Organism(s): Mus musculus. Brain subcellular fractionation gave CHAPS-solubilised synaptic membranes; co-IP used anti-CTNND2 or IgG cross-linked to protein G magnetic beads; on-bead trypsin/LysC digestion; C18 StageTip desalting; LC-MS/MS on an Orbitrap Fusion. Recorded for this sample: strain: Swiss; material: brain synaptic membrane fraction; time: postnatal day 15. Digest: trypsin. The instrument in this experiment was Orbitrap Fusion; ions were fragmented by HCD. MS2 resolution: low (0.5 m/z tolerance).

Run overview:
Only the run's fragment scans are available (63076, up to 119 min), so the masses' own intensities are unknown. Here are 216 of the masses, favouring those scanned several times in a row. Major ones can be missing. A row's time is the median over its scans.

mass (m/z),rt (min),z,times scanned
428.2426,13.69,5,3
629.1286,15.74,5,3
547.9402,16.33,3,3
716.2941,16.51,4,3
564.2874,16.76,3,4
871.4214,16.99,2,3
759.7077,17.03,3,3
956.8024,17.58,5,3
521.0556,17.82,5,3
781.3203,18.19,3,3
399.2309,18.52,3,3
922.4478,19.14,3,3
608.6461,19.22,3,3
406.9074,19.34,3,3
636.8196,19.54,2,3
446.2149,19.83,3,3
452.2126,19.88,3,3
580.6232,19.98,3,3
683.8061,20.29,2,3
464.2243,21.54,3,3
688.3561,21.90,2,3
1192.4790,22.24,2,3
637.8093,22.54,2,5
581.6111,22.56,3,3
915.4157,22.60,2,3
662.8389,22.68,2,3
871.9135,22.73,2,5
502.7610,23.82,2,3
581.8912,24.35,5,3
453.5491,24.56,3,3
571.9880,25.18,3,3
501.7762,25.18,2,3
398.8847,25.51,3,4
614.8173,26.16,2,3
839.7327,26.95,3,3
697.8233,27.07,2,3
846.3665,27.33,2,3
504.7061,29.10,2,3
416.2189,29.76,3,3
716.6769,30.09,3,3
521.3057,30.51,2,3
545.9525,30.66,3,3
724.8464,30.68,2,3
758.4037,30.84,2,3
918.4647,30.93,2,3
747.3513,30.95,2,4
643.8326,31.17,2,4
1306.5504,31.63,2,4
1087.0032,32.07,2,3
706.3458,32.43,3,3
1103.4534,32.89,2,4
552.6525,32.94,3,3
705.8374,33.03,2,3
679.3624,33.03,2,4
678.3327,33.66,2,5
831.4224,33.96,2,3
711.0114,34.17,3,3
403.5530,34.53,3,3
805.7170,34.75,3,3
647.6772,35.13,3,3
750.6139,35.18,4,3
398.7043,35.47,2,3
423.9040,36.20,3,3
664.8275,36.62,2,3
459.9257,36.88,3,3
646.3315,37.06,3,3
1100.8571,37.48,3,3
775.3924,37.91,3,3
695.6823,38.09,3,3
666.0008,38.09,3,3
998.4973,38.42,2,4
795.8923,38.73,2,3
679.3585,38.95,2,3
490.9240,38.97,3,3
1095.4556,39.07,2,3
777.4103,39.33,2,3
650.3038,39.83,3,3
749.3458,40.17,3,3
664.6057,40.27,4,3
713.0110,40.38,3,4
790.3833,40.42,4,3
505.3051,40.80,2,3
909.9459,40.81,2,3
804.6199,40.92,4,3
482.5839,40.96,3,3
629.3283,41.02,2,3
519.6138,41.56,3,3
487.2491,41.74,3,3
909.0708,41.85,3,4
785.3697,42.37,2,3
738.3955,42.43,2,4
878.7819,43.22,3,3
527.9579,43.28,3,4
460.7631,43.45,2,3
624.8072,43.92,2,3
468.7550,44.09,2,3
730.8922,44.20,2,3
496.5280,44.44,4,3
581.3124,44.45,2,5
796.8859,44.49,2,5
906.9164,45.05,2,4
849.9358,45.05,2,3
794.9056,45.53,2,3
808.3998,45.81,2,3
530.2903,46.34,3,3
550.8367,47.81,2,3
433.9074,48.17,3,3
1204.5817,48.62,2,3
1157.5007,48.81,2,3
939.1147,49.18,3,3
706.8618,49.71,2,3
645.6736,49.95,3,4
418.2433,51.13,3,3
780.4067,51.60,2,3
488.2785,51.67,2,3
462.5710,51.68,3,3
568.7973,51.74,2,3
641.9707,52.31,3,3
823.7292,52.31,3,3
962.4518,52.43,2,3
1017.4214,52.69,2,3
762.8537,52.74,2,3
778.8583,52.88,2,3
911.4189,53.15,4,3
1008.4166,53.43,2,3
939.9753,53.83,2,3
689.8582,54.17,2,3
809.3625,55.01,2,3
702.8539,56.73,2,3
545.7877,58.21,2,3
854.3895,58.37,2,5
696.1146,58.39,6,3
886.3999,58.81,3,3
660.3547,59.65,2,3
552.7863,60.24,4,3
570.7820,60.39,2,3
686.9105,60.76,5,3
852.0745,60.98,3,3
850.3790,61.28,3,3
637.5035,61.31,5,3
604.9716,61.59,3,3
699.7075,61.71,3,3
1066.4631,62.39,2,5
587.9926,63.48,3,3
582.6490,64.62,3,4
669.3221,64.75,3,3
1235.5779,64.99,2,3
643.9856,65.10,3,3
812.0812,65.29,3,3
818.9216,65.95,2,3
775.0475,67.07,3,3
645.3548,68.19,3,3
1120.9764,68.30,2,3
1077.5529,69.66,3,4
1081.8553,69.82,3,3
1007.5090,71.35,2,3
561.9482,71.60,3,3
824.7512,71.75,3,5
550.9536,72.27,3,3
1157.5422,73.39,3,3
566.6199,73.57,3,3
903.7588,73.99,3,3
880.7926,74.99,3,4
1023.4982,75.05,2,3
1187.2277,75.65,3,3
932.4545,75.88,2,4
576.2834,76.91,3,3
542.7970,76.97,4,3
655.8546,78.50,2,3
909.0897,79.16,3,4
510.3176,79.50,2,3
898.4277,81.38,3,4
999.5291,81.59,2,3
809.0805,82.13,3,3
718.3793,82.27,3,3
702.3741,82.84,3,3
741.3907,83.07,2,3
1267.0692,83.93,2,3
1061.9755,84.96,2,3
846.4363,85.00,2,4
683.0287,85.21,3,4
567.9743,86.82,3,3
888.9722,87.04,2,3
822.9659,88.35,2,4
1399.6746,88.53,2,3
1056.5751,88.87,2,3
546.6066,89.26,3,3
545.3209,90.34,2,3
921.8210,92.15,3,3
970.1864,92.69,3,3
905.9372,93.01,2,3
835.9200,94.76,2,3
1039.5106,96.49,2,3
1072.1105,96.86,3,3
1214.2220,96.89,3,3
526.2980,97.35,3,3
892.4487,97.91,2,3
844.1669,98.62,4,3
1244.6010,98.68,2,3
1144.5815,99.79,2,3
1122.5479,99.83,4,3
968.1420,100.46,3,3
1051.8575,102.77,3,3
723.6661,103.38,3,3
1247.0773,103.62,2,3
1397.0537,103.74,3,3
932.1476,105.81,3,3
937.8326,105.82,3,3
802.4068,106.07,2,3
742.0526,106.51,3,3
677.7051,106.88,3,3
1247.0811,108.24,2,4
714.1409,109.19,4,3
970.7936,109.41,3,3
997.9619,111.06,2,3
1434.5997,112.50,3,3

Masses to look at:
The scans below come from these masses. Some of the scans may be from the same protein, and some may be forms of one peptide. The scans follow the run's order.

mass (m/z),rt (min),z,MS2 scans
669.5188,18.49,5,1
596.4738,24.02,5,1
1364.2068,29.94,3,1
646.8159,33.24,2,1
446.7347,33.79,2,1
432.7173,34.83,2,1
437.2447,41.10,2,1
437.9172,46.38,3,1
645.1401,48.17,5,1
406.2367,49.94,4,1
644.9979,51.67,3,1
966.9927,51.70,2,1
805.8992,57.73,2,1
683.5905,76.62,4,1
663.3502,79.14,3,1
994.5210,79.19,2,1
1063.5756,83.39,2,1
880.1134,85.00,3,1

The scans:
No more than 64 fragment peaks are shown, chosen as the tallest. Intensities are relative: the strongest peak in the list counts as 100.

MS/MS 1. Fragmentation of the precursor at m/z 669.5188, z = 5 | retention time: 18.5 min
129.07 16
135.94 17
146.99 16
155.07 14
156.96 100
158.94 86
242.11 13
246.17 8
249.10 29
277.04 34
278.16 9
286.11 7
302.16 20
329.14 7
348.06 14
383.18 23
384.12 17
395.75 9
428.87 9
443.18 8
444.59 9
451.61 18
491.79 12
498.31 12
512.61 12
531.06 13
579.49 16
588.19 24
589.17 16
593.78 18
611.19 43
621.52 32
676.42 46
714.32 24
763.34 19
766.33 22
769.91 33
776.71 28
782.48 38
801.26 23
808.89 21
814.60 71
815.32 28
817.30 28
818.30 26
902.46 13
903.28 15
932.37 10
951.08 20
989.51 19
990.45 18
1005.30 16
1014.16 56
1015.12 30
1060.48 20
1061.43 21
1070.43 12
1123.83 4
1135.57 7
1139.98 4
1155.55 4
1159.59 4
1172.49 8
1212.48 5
Best hit: KENSEVNTPGFLPNHDHSEQYEHNRVHK isolated at M+1 - 90%
Protein: Zinc transporter ZIP10 (Slc39a10, Q6P5F6)
Explained peaks: 814.60 -> y20+++ | 1014.16 -> y16++ | 676.42 -> y16+++ | 782.48 -> y12++ or y19+++ | 714.32 -> y17+++ or y11++ | 588.19 -> b5 | 383.18 -> y3 | 801.26 -> b7 | 763.34 -> y18+++ | 135.94 -> Imm-Y | 129.07 -> y1-H2O | 146.99 -> y1 | 902.46 -> b8 | 1070.43 -> y17++ | 395.75 -> y6++ | 1172.49 -> y19++

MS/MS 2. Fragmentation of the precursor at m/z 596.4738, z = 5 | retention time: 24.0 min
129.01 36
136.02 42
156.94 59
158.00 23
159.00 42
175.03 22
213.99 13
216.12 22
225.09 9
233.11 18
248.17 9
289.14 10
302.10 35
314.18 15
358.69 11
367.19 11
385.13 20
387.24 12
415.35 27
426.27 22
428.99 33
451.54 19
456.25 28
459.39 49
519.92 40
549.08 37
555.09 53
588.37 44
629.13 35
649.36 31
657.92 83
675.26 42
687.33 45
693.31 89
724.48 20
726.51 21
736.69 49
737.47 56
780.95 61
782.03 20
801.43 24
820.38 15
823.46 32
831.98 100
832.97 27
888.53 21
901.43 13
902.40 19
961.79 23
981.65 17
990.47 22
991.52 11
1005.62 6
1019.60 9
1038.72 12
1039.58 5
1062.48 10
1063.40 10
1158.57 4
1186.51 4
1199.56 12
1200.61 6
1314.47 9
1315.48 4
Best hit: KENSEVNTPGFLPNHDHSEQYEHNR - 99%
Protein: Zinc transporter ZIP10 (Slc39a10, Q6P5F6)
Explained peaks: 831.98 -> y13++ | 693.31 -> y17+++ | 657.92 -> y10++ | 555.09 -> y4 or y13+++ | 459.39 -> b4 | 687.33 -> b6 | 588.37 -> b5 | 136.02 -> Imm-Y | 801.43 -> b7 | 961.79 -> y15++ | 426.27 -> y3 | 175.03 -> y1 | 990.47 -> y16++ | 888.53 -> y14++ | 726.51 -> y11++ | 902.40 -> b8 | 981.65 -> y16-H2O++ or b9-H2O | 213.99 -> y3++ | 1199.56 -> y9 | 1062.48 -> y8 | 289.14 -> y2 | 1314.47 -> y10 | 1200.61 -> y9 13C | 1315.48 -> y10 13C | 1186.51 -> b11-NH3

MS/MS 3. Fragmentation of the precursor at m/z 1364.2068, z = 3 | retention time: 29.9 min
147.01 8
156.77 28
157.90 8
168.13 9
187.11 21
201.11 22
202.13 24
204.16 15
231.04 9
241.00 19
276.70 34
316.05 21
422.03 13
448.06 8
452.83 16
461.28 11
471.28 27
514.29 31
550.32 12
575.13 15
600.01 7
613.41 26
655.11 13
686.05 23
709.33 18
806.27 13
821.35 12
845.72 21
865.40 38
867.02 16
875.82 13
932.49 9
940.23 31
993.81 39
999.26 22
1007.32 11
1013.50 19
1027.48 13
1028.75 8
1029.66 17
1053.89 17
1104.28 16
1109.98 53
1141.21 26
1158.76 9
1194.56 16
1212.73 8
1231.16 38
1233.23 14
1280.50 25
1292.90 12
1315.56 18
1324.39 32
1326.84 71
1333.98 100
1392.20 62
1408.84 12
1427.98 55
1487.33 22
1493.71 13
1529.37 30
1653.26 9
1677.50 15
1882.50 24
Best hit: no reliable match

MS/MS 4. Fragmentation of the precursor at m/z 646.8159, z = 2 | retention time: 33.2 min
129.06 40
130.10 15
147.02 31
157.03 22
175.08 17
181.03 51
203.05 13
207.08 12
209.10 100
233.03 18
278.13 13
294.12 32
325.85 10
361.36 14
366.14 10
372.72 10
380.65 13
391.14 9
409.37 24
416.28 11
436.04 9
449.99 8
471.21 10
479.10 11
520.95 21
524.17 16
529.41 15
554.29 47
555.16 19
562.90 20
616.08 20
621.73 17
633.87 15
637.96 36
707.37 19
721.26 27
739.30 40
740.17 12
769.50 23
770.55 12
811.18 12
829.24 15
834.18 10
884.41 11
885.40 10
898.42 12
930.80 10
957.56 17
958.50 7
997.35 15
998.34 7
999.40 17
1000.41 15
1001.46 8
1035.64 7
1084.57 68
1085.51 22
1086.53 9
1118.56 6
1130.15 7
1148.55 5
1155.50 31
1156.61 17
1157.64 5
Best hit: HASLDGASPYFK - 99%
Protein: Voltage-dependent calcium channel beta subunit-associated regulatory protein (Cbarp, Q66L44)
Explained peaks: 209.10 -> b2 | 1084.57 -> y10 | 181.03 -> a2 | 554.29 -> y4 | 739.30 -> b8 | 129.06 -> y1-H2O | 637.96 -> precursor-H2O++ | 294.12 -> y2 | 1155.50 -> y11 | 147.02 -> y1 | 721.26 -> b8-H2O | 769.50 -> y7 | 1085.51 -> y10 13C | 555.16 -> y4 13C | 999.40 -> b10 | 1156.61 -> y11 13C | 524.17 -> b5 | 997.35 -> y9 | 278.13 -> b3-H2O | 740.17 -> b8 13C | 770.55 -> y7 13C | 884.41 -> y8 | 391.14 -> b4-H2O | 998.34 -> y9 13C | 1118.56 -> a11

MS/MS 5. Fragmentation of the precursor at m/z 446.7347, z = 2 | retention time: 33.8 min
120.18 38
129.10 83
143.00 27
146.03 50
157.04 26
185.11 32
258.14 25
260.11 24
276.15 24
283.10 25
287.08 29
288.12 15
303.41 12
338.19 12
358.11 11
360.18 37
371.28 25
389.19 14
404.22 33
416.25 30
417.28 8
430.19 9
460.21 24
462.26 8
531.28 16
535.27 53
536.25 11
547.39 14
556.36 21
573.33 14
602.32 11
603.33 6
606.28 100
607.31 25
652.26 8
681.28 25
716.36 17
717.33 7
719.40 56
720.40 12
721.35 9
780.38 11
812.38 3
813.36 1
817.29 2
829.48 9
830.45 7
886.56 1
Best hit: [Acetyl]-MLAMKEK - 99%
Protein: Phospholipid phosphatase-related protein type 3 (Plppr3, Q7TPB0)
Explained peaks: 606.28 -> y5 | 129.10 -> y1-H2O | 719.40 -> y6 | 535.27 -> y4 | 146.03 -> a1 | 360.18 -> y6++ | 404.22 -> y3 | 287.08 -> b2 | 607.31 -> y5 13C | 258.14 -> y2-H2O | 276.15 -> y2 | 720.40 -> y6 13C | 536.25 -> y4 13C | 358.11 -> b3

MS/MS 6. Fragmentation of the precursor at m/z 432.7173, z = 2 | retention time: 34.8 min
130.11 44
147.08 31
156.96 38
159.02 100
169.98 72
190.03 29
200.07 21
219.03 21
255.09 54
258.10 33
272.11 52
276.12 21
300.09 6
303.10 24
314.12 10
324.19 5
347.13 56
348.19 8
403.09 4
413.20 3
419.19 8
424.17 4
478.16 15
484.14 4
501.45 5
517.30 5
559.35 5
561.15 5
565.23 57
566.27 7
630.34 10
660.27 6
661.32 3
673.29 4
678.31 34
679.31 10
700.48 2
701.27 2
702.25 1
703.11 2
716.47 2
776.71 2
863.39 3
Best hit: WLSMAEK - 99%
Protein: a variant or close relative of Phospholipid phosphatase-related protein type 3 (Plppr3, Q7TPB0)
Explained peaks: 565.23 -> y5 | 347.13 -> y3 | 272.11 -> a2 | 678.31 -> y6 | 258.10 -> y2-H2O | 147.08 -> y1 | 276.12 -> y2 | 478.16 -> y4 | 679.31 -> y6 13C | 566.27 -> y5 13C | 300.09 -> b2 | 660.27 -> y6-H2O | 701.27 -> b6-NH3 | 702.25 -> b6-NH3 13C

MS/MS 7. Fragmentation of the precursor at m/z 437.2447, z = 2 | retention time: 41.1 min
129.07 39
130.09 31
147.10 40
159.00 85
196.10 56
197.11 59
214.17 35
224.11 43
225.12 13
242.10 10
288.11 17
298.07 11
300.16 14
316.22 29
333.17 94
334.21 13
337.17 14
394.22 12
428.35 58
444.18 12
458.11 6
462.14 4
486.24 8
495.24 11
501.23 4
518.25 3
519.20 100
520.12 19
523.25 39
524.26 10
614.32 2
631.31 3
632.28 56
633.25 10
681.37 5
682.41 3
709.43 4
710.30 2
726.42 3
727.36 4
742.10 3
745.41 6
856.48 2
Best hit: QLIGEWK - 99%
Protein: Phospholipid phosphatase-related protein type 3 (Plppr3, Q7TPB0)
Explained peaks: 519.20 -> y4 | 333.17 -> y2 | 159.00 -> Imm-W | 428.35 -> precursor-H2O++ | 632.28 -> y5 | 224.11 -> b2-H2O | 147.10 -> y1 | 523.25 -> b5-H2O | 129.07 -> y1-H2O | 214.17 -> a2 | 316.22 -> y2-NH3 | 520.12 -> y4 13C | 337.17 -> b3-H2O | 394.22 -> b4-H2O | 444.18 -> y3-H2O | 242.10 -> b2 | 633.25 -> y5 13C | 745.41 -> y6 | 462.14 -> y3 | 709.43 -> b6-H2O | 501.23 -> y4-H2O | 614.32 -> y5-H2O

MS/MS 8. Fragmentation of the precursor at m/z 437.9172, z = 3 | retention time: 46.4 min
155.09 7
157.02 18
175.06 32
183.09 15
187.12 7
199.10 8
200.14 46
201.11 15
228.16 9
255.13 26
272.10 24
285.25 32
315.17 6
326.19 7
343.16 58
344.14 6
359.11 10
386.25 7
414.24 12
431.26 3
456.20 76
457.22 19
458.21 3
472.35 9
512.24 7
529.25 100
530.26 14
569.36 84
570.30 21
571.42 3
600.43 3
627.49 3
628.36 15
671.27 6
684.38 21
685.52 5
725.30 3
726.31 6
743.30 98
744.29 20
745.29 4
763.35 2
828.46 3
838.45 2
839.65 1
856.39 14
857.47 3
Best hit: RASVDVDLLAPR - 99%
Protein: Phospholipid phosphatase-related protein type 3 (Plppr3, Q7TPB0)
Explained peaks: 529.25 -> b5 | 743.30 -> b7 | 569.36 -> y5 | 456.20 -> y4 | 343.16 -> y3 | 200.14 -> a2 | 285.25 -> y5++ | 175.06 -> y1 | 255.13 -> y2-NH3 | 272.10 -> y2 | 684.38 -> y6 | 570.30 -> y5 13C | 744.29 -> b7 13C | 457.22 -> y4 13C | 157.02 -> y1-H2O | 628.36 -> b6 | 856.39 -> b8 | 530.26 -> b5 13C | 414.24 -> b4 | 228.16 -> b2 | 386.25 -> a4 | 326.19 -> y3-NH3 | 315.17 -> b3 | 726.31 -> b7-NH3 | 685.52 -> y6 13C | 857.47 -> b8 13C | 725.30 -> b7-H2O | 838.45 -> b8-H2O | 839.65 -> b8-H2O 13C

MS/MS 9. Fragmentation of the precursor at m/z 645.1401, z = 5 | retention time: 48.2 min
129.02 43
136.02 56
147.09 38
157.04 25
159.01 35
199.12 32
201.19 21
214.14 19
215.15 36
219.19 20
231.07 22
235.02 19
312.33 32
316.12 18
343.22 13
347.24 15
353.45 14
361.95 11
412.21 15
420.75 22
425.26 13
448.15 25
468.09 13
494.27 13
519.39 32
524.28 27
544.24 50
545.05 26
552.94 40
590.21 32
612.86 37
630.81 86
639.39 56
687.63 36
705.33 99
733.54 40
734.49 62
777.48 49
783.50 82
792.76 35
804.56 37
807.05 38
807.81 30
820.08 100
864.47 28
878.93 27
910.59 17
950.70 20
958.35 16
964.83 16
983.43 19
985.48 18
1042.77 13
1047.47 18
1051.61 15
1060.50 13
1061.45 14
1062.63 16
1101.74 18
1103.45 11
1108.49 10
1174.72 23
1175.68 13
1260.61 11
Best hit: unknown

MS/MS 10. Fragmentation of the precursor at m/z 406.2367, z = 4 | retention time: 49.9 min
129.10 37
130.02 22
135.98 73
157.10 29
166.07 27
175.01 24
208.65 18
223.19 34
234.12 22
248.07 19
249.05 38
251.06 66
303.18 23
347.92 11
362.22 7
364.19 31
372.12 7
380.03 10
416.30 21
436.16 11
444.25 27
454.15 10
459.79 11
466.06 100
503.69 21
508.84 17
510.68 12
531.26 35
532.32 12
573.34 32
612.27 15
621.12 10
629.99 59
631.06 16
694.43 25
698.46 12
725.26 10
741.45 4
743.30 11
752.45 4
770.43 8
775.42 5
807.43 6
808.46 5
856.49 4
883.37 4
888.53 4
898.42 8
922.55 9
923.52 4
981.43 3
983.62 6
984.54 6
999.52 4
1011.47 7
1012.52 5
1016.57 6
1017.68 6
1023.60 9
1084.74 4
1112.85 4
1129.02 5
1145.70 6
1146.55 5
Best hit: SYLNKHIQKVHVR - 99%
Protein: POZ (BTB) and AT hook-containing zinc finger 1 (Patz1, Q5NBY9)
Explained peaks: 135.98 -> Imm-Y | 251.06 -> b2 | 629.99 -> y10++ | 223.19 -> a2 | 573.34 -> y9++ | 364.19 -> b3 | 157.10 -> y1-H2O | 175.01 -> y1 | 508.84 -> y8++ | 743.30 -> b6 | 725.26 -> b6-H2O | 372.12 -> b6++ | 1016.57 -> y8 | 984.54 -> b8 | 856.49 -> b7 | 999.52 -> y8-NH3

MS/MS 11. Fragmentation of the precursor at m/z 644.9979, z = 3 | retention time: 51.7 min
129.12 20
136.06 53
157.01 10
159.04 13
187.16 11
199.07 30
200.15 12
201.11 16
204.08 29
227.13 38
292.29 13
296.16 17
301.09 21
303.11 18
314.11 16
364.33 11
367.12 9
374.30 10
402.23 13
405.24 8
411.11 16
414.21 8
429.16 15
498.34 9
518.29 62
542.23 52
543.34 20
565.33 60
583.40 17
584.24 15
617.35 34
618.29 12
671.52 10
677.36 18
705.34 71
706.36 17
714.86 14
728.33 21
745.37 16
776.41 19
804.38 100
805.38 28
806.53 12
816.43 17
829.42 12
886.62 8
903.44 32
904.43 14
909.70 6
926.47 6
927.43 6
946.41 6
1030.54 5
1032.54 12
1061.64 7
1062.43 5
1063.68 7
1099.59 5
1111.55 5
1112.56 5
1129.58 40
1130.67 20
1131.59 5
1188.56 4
Best hit: HYQLYVPESAQVGSAVGK - 99%
Protein: Cadherin 18 (Cdh18, E9Q9Q6)
Explained peaks: 804.38 -> b6 | 705.34 -> b5 | 518.29 -> y6 | 565.33 -> y12++ | 136.06 -> Imm-Y | 542.23 -> b4 | 1129.58 -> y12 | 617.35 -> y7 | 903.44 -> y10 | 204.08 -> y2 | 805.38 -> b6 13C | 301.09 -> b2 | 129.12 -> y1-H2O | 543.34 -> b4 13C | 1130.67 -> y12 13C | 776.41 -> a6 | 303.11 -> y3 | 816.43 -> y9 | 706.36 -> b5 13C | 745.37 -> y8 | 411.11 -> b3-H2O | 429.16 -> b3 | 904.43 -> y10 13C | 618.29 -> y7 13C | 1032.54 -> y11 | 374.30 -> y4 | 1099.59 -> b9-H2O | 1030.54 -> b8 | 1112.56 -> y12-NH3 | 1111.55 -> y12-H2O | 1188.56 -> b10

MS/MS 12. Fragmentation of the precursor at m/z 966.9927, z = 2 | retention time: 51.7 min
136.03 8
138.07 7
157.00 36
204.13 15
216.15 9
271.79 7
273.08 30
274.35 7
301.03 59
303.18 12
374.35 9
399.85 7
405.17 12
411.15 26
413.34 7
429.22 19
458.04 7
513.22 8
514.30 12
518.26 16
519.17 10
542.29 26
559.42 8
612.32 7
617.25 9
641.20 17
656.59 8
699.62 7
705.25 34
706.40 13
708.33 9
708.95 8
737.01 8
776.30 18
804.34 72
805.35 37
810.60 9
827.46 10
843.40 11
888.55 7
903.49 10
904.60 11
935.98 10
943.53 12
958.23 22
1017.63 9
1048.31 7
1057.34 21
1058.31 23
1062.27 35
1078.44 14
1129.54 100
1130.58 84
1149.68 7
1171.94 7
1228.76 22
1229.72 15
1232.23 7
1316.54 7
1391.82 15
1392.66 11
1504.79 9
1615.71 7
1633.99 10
Same neutral mass as scan 11, in a different charge state and at about the same time. Recurring here: that scan's b6, y2, y3, y4, y6, y7, y10 and y12.
Best hit: HYQLYVPESAQVGSAVGK - 99%
Protein: Cadherin 18 (Cdh18, E9Q9Q6)
Explained peaks: 1129.54 -> y12 | 1130.58 -> y12 13C | 804.34 -> b6 | 301.03 -> b2 | 805.35 -> b6 13C | 705.25 -> b5 | 273.08 -> a2 | 542.29 -> b4 | 411.15 -> b3-H2O | 958.23 -> precursor-H2O++ | 1228.76 -> y13 | 429.22 -> b3 | 776.30 -> a6 | 518.26 -> y6 | 1391.82 -> y14 | 1229.72 -> y13 13C | 204.13 -> y2 | 706.40 -> b5 13C | 514.30 -> a4 | 303.18 -> y3 | 1392.66 -> y14 13C | 903.49 -> y10 | 708.33 -> b12++ | 1504.79 -> y15 | 374.35 -> y4 | 617.25 -> y7 | 136.03 -> Imm-Y | 737.01 -> b13++ | 559.42 -> b9++ | 1615.71 -> y16-NH3 | 1316.54 -> b11 | 399.85 -> y9-H2O++

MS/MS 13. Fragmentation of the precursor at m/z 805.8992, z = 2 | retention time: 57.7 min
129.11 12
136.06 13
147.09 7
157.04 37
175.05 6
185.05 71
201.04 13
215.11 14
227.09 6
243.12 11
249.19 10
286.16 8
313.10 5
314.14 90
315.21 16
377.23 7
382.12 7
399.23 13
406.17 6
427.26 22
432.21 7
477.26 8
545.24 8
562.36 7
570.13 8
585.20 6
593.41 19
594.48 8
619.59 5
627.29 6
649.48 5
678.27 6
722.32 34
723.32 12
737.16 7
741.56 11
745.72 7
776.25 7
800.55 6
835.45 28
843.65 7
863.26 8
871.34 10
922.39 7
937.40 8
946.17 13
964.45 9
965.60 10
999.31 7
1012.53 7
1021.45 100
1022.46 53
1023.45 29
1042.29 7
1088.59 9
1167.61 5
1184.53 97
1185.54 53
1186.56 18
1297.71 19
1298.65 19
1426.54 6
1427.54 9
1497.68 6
Best hit: LAELYGEIESERTT - 99%
Protein: Cadherin 18 (Cdh18, E9Q9Q6)
Explained peaks: 1021.45 -> y9 | 1184.53 -> y10 | 314.14 -> b3 | 185.05 -> b2 | 1185.54 -> y10 13C | 1022.46 -> y9 13C | 157.04 -> a2 | 722.32 -> y6 | 835.45 -> y7 | 427.26 -> b4 | 593.41 -> y5 | 1297.71 -> y11 | 1298.65 -> y11 13C | 136.06 -> Imm-Y | 399.23 -> a4 | 723.32 -> y6 13C | 871.34 -> b8-H2O | 964.45 -> y8 | 594.48 -> y5 13C | 286.16 -> a3 | 562.36 -> a5 | 776.25 -> b7 | 377.23 -> y3 | 1497.68 -> y13 | 1426.54 -> y12 | 649.48 -> y11++ | 1167.61 -> y10-NH3

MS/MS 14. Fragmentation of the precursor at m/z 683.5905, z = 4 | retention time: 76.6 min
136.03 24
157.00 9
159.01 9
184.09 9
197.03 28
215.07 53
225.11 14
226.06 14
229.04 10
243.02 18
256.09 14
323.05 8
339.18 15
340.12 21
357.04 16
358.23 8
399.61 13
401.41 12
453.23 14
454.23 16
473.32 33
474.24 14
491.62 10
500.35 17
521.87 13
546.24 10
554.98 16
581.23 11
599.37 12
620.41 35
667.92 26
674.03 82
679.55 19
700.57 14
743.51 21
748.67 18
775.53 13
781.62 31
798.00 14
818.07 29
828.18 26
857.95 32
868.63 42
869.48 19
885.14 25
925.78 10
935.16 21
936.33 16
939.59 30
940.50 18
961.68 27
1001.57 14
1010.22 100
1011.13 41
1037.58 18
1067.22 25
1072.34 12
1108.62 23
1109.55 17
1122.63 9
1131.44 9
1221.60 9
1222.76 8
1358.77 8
Best hit: ELNNQNPWTFEHIATANMFGIRK - 99%
Protein: Large ribosomal subunit protein uL16m (Mrpl16, Q99N93)
Explained peaks: 1010.22 -> y17++ | 674.03 -> y17+++ | 215.07 -> a2 | 868.63 -> y15++ | 620.41 -> y5 | 473.32 -> y4 | 818.07 -> y14++ | 961.68 -> y16++ | 1067.22 -> y18++ | 1108.62 -> y10 | 340.12 -> b3-NH3 | 243.02 -> b2 | 1037.58 -> y9 | 1109.55 -> y10 13C | 454.23 -> b4-NH3 | 554.98 -> y10++ | 339.18 -> b3-H2O | 225.11 -> b2-H2O | 453.23 -> b4-H2O | 474.24 -> y4 13C | 599.37 -> b5 | 581.23 -> b5-H2O | 1221.60 -> y11 | 1131.44 -> y19++ | 159.01 -> Imm-W | 1222.76 -> y11 13C | 1358.77 -> y12

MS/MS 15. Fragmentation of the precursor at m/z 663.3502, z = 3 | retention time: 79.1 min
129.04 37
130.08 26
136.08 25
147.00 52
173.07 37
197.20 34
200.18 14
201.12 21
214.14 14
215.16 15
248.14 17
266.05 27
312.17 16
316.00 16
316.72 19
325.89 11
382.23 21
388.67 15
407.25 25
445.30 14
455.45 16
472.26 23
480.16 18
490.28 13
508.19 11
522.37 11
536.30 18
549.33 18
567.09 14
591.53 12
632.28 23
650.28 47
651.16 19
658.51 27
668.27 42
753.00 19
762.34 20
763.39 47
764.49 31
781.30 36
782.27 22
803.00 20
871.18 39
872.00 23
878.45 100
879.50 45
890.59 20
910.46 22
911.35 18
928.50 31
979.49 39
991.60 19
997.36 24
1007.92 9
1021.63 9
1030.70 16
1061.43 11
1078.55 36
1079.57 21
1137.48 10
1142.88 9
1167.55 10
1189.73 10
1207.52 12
Best hit: HQTLSTLESIDVQEFIK - 99%
Protein: Cadherin 18 (Cdh18, E9Q9Q6)
Explained peaks: 878.45 -> y7 | 147.00 -> y1 | 650.28 -> b6-H2O | 763.39 -> y6 | 879.50 -> y7 13C | 668.27 -> b6 | 129.04 -> y1-H2O | 1078.55 -> y9 | 781.30 -> b7 | 266.05 -> b2 | 407.25 -> y3 | 997.36 -> b9 | 782.27 -> b7 13C | 910.46 -> b8 | 382.23 -> y6++ or b7-H2O++ | 1079.57 -> y9 13C | 991.60 -> y8 | 651.16 -> b6-H2O 13C | 480.16 -> b4 | 536.30 -> y4 | 248.14 -> b2-H2O | 567.09 -> b5 | 490.28 -> b9-H2O++ | 1207.52 -> y10

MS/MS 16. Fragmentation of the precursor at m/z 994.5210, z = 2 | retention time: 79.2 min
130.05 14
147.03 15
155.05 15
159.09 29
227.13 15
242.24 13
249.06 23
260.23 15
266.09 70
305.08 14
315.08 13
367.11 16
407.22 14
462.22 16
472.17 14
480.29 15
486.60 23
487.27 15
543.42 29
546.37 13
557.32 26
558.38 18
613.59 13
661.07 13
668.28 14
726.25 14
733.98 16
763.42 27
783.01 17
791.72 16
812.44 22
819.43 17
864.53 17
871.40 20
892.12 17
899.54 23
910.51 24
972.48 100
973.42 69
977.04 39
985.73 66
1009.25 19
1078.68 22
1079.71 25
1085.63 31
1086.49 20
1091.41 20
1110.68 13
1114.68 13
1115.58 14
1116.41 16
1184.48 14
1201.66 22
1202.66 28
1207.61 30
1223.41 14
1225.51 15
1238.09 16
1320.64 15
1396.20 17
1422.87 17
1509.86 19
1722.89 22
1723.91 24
The same neutral mass as scan 15, at another charge and at about the same time. Shared peaks include that scan's b2, b4, b6, b8, y1, y3, y9 and y10.
Best hit: HQTLSTLESIDVQEFIK - 99%
Protein: Cadherin 18 (Cdh18, E9Q9Q6)
Explained peaks: 266.09 -> b2 | 985.73 -> precursor-H2O++ | 1207.61 -> y10 | 763.42 -> y6 or b7-H2O | 910.51 -> b8 | 1723.91 -> y15 13C | 249.06 -> b2-NH3 | 1078.68 -> y9 | 1722.89 -> y15 | 462.22 -> b4-H2O | 367.11 -> b3 | 1225.51 -> b11 | 1320.64 -> y11 | 260.23 -> y2 | 147.03 -> y1 | 480.29 -> b4 | 407.22 -> y3 | 668.28 -> b6 | 130.05 -> y1-NH3 | 661.07 -> y11++ | 242.24 -> y2-H2O | 1110.68 -> b10

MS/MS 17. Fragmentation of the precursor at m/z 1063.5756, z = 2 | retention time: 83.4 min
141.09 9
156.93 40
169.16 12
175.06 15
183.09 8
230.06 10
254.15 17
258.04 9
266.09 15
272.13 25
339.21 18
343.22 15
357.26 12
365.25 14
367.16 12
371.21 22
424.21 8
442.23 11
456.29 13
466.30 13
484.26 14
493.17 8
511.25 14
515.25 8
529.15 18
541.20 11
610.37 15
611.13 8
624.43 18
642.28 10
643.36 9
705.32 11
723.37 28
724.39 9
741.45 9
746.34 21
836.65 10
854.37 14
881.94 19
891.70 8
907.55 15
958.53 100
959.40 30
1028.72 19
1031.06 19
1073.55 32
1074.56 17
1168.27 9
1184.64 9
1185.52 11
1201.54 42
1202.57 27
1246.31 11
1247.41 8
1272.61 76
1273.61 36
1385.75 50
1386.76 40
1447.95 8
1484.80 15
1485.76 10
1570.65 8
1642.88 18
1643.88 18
Best hit: IGTIVGTVLAQDPDSANSLVR - 99%
Protein: Cadherin 18 (Cdh18, E9Q9Q6)
Explained peaks: 958.53 -> y9 | 1272.61 -> y12 | 1385.75 -> y13 | 1201.54 -> y11 | 1386.76 -> y13 13C | 1273.61 -> y12 13C | 1073.55 -> y10 | 959.40 -> y9 13C | 723.37 -> b8-H2O | 1202.57 -> y11 13C | 272.13 -> b3 | 746.34 -> y7 | 624.43 -> b7-H2O | 1643.88 -> y16 13C | 1642.88 -> y16 | 254.15 -> b3-H2O | 1074.56 -> y10 13C | 1484.80 -> y14 | 175.06 -> y1 | 907.55 -> b10-H2O | 484.26 -> b5 | 456.29 -> a5 or y4-H2O | 466.30 -> b5-H2O | 367.16 -> b4-H2O | 357.26 -> a4 | 541.20 -> b6 | 1485.76 -> y14 13C | 836.65 -> b9-H2O | 642.28 -> b7 or y6-NH3 | 1184.64 -> y11-NH3 | 741.45 -> b8 | 724.39 -> b8-H2O 13C

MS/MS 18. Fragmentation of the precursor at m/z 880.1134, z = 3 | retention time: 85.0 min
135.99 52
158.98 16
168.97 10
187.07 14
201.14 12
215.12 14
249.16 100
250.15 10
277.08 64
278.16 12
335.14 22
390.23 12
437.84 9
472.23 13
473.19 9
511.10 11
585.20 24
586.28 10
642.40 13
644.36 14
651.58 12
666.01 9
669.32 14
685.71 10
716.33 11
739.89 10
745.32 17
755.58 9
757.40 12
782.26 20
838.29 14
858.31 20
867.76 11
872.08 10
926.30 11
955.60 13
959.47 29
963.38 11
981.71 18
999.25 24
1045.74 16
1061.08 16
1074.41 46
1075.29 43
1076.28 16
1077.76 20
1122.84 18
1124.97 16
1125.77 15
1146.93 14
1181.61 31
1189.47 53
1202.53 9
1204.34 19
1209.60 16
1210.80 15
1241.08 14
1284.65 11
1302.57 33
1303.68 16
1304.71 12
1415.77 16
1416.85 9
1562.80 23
Best hit: YILTGEGAGTIFIIDDTTGDIHSTK - 99%
Protein: Cadherin 18 (Cdh18, E9Q9Q6)
Explained peaks: 249.16 -> a2 | 277.08 -> b2 | 1189.47 -> y11 | 135.99 -> Imm-Y | 1074.41 -> y10 | 1302.57 -> y12 | 1181.61 -> y23++ | 959.47 -> y9 | 585.20 -> y5 | 1562.80 -> y14 | 335.14 -> y3 | 858.31 -> y8 | 981.71 -> y19++ | 1303.68 -> y12 13C | 1124.97 -> y22++ | 1415.77 -> y13 | 669.32 -> b13++ | 838.29 -> y15++ | 472.23 -> y4 | 390.23 -> b3 | 757.40 -> y7 | 963.38 -> b10 | 716.33 -> b7-H2O or b14-H2O++ | 586.28 -> y5 13C | 1416.85 -> y13 13C

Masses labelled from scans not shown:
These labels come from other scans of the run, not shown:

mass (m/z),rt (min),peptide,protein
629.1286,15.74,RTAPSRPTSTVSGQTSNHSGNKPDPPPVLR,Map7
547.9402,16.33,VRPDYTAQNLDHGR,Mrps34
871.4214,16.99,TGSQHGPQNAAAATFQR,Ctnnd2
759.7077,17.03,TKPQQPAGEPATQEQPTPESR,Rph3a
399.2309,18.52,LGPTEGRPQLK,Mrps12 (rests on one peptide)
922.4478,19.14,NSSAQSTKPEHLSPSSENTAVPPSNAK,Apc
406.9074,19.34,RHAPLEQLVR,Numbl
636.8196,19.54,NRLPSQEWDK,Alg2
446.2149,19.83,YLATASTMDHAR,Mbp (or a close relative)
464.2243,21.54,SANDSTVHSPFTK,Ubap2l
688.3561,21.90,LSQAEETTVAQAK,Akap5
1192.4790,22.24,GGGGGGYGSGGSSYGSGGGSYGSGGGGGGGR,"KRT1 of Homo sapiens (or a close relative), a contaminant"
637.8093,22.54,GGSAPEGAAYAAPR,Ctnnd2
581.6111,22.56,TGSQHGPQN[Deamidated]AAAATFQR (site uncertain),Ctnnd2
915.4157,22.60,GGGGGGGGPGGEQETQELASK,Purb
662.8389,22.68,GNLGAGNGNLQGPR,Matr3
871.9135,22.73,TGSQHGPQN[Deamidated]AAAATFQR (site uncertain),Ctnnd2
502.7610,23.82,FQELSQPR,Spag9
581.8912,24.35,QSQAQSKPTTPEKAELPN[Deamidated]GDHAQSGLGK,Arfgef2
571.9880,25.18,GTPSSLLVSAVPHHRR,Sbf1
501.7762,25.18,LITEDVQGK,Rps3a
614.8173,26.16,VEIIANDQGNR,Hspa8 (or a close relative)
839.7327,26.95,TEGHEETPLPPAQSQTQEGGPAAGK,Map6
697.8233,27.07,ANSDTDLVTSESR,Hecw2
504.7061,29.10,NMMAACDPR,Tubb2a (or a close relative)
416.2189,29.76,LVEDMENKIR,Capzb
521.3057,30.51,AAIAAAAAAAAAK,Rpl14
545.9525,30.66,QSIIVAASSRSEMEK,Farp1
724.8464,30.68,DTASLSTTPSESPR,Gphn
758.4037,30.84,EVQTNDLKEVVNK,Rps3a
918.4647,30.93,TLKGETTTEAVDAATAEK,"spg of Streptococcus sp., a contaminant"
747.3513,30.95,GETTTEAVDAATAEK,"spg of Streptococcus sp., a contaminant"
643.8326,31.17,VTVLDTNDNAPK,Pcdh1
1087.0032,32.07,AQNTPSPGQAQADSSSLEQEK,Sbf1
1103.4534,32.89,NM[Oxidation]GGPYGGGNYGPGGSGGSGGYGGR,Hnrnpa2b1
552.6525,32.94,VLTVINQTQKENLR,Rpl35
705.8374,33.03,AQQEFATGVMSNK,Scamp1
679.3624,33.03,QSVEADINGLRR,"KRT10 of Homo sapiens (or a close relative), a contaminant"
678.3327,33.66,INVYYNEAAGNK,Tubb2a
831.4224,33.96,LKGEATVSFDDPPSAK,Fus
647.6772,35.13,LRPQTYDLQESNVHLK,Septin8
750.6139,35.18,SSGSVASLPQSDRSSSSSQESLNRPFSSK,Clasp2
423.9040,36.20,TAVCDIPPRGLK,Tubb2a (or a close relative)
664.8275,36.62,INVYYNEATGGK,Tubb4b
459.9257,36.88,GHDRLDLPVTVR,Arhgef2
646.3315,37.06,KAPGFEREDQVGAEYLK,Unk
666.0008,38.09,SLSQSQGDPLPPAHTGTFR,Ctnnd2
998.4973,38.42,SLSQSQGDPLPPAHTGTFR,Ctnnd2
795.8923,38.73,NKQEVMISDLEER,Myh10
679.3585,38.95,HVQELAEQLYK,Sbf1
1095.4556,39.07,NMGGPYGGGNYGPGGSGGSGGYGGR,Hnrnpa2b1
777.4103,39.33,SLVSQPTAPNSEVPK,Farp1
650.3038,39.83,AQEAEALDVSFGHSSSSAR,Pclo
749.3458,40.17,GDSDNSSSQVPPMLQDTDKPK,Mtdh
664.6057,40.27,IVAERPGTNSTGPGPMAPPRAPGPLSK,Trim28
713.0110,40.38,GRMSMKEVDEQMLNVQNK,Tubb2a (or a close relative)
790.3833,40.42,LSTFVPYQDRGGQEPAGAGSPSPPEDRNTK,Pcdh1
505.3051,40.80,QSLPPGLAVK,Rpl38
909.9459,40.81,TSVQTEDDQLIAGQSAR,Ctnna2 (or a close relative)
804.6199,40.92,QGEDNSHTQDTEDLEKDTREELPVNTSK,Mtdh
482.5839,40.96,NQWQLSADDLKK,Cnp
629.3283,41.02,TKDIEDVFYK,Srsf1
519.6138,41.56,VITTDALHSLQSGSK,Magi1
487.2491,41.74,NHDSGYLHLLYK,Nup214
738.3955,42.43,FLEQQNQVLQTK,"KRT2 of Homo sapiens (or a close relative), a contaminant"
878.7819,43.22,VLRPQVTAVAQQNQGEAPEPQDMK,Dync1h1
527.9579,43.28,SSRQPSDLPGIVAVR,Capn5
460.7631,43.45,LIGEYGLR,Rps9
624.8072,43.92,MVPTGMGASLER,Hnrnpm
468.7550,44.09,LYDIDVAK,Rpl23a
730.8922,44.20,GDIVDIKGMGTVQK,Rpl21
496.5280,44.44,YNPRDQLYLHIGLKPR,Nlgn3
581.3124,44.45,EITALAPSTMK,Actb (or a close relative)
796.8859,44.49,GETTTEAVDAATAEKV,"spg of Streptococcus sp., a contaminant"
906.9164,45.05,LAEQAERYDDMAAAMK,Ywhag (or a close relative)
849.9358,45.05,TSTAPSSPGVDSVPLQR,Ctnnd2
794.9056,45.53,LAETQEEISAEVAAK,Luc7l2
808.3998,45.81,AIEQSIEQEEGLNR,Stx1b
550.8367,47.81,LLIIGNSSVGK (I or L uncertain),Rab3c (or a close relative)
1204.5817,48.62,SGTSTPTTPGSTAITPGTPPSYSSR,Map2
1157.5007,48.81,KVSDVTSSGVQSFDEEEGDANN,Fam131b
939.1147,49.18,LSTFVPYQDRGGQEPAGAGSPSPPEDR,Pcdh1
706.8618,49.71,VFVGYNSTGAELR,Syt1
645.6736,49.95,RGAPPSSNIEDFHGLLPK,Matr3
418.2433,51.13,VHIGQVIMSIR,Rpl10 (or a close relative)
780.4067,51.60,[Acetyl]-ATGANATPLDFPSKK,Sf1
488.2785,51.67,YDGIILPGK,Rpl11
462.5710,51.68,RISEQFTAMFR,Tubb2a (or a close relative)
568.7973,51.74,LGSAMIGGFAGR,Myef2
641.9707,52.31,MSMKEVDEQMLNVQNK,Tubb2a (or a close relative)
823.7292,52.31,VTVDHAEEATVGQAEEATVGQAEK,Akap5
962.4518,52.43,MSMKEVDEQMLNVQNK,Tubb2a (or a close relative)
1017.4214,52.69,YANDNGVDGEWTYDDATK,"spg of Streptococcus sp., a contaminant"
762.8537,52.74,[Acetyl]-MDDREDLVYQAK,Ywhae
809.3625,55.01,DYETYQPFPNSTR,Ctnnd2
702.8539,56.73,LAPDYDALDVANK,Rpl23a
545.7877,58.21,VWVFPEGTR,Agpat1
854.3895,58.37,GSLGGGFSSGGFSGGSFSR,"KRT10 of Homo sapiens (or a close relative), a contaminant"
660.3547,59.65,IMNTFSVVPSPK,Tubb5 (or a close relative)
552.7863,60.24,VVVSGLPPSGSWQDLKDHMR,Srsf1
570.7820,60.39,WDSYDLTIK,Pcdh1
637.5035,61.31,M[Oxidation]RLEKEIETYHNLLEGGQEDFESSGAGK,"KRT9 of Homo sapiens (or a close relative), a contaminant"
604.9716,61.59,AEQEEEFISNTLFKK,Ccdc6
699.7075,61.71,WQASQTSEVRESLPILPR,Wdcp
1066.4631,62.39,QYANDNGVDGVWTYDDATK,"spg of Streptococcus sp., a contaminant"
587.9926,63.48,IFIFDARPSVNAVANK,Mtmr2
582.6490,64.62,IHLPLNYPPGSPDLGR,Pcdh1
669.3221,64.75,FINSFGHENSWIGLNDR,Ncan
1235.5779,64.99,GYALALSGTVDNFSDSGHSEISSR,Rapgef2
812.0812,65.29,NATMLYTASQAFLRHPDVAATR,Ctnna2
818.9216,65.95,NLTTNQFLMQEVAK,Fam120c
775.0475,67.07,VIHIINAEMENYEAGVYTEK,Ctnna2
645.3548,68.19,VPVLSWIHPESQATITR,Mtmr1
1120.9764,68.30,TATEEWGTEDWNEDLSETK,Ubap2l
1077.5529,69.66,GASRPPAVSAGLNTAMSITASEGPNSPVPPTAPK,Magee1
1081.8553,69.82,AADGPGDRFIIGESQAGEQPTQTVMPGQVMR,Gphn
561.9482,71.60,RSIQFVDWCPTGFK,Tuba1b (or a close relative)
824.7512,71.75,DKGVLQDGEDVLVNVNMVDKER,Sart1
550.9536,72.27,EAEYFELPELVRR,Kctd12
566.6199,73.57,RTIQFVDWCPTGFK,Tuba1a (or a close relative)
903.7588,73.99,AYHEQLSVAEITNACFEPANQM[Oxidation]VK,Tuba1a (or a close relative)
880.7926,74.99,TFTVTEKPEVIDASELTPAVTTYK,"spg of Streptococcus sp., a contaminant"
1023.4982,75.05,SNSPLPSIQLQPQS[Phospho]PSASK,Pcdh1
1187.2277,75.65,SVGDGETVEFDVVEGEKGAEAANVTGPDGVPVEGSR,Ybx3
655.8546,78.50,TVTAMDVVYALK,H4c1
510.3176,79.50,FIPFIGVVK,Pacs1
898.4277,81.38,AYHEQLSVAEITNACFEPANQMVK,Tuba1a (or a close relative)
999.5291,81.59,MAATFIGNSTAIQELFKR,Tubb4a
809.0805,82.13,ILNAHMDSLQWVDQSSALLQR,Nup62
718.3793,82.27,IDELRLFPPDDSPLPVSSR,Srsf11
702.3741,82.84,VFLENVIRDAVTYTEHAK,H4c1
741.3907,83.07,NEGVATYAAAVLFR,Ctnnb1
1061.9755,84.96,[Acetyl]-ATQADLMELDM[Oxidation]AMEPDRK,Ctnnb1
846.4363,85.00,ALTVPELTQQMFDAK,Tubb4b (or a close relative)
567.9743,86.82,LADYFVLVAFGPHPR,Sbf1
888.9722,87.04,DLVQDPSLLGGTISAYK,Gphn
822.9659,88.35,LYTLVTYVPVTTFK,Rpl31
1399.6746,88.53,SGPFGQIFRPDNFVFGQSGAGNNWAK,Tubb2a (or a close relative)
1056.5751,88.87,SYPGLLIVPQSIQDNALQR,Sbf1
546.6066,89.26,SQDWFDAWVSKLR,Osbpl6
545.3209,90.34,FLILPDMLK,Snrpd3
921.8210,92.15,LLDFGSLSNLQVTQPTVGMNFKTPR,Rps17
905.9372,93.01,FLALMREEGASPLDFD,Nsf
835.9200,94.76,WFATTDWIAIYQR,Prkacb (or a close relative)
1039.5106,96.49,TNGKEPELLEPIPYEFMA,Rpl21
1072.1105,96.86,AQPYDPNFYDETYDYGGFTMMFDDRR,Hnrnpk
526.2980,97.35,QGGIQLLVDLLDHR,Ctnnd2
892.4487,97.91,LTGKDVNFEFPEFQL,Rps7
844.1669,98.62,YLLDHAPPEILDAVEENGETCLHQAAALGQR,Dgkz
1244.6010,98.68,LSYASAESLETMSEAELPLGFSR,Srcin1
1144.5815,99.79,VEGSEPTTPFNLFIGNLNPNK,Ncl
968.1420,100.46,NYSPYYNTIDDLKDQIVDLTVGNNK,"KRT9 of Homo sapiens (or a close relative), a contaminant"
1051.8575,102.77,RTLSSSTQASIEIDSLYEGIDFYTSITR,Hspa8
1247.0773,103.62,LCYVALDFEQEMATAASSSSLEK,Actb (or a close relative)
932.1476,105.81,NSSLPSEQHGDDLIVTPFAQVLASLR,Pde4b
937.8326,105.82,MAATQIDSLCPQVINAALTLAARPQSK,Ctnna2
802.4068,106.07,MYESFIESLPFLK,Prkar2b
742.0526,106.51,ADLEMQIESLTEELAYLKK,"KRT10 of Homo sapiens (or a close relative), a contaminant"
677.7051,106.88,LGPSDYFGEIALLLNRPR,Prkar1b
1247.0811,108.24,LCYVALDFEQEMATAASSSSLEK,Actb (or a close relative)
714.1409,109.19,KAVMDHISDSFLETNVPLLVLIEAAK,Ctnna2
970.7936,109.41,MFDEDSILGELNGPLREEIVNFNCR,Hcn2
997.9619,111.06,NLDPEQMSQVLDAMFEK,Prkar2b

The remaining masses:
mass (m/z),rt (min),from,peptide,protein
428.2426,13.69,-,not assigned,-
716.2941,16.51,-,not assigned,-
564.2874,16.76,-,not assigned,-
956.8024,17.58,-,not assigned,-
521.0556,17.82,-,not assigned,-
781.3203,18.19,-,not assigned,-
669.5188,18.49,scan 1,KENSEVNTPGFLPNHDHSEQYEHNRVHK isolated at M+1,Slc39a10
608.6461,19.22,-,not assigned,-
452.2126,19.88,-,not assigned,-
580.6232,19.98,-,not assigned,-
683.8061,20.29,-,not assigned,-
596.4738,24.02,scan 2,KENSEVNTPGFLPNHDHSEQYEHNR,Slc39a10
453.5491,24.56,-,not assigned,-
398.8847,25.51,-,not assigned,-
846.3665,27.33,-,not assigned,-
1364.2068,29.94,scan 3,not assigned,-
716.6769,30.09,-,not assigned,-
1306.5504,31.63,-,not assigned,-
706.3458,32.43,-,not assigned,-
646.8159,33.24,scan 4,HASLDGASPYFK,Cbarp
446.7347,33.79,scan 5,[Acetyl]-MLAMKEK,Plppr3
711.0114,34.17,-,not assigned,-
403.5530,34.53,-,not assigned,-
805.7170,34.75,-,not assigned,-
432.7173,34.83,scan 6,WLSMAEK,a variant or close relative of Plppr3
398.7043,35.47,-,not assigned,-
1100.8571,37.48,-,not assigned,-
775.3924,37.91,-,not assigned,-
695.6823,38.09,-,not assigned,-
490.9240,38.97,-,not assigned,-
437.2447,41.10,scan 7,QLIGEWK,Plppr3
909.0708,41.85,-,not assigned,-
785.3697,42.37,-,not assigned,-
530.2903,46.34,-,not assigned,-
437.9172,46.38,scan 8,RASVDVDLLAPR,Plppr3
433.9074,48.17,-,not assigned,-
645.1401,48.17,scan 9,not assigned,-
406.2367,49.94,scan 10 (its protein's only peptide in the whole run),SYLNKHIQKVHVR,Patz1 (rests on one peptide)
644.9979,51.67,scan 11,HYQLYVPESAQVGSAVGK,Cdh18
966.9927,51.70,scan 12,HYQLYVPESAQVGSAVGK,Cdh18
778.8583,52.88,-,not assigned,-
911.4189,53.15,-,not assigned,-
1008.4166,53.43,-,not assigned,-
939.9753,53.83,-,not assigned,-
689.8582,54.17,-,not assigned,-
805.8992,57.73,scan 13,LAELYGEIESERTT,Cdh18
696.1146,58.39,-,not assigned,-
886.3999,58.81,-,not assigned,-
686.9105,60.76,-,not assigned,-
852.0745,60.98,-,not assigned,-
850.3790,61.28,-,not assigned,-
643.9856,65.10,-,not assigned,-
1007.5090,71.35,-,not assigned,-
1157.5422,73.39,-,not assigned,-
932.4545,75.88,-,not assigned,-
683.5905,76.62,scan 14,ELNNQNPWTFEHIATANMFGIRK,Mrpl16
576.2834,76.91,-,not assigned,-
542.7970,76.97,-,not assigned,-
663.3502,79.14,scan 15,HQTLSTLESIDVQEFIK,Cdh18
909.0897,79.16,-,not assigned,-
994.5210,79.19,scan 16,HQTLSTLESIDVQEFIK,Cdh18
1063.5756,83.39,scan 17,IGTIVGTVLAQDPDSANSLVR,Cdh18
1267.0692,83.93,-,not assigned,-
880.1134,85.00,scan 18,YILTGEGAGTIFIIDDTTGDIHSTK,Cdh18
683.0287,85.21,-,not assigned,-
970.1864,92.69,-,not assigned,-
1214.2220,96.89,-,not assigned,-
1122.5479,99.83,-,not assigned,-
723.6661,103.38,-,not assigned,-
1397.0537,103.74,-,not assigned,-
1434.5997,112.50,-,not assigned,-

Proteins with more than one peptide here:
- Scans 1 and 2: 2 peptides of Zinc transporter ZIP10 (Slc39a10, Q6P5F6). These scans cover residues 241-268 of its 833 residues.
- Scans 5, 6, 7 and 8: 4 peptides of Phospholipid phosphatase-related protein type 3 (Plppr3, Q7TPB0) or of its close relatives.
- Scans 11, 12, 13, 15, 16, 17 and 18: 5 peptides of Cadherin 18 (Cdh18, E9Q9Q6). These scans cover residues 90-114, 272-289, 398-418, 701-717 and 777-790 of its 790 residues.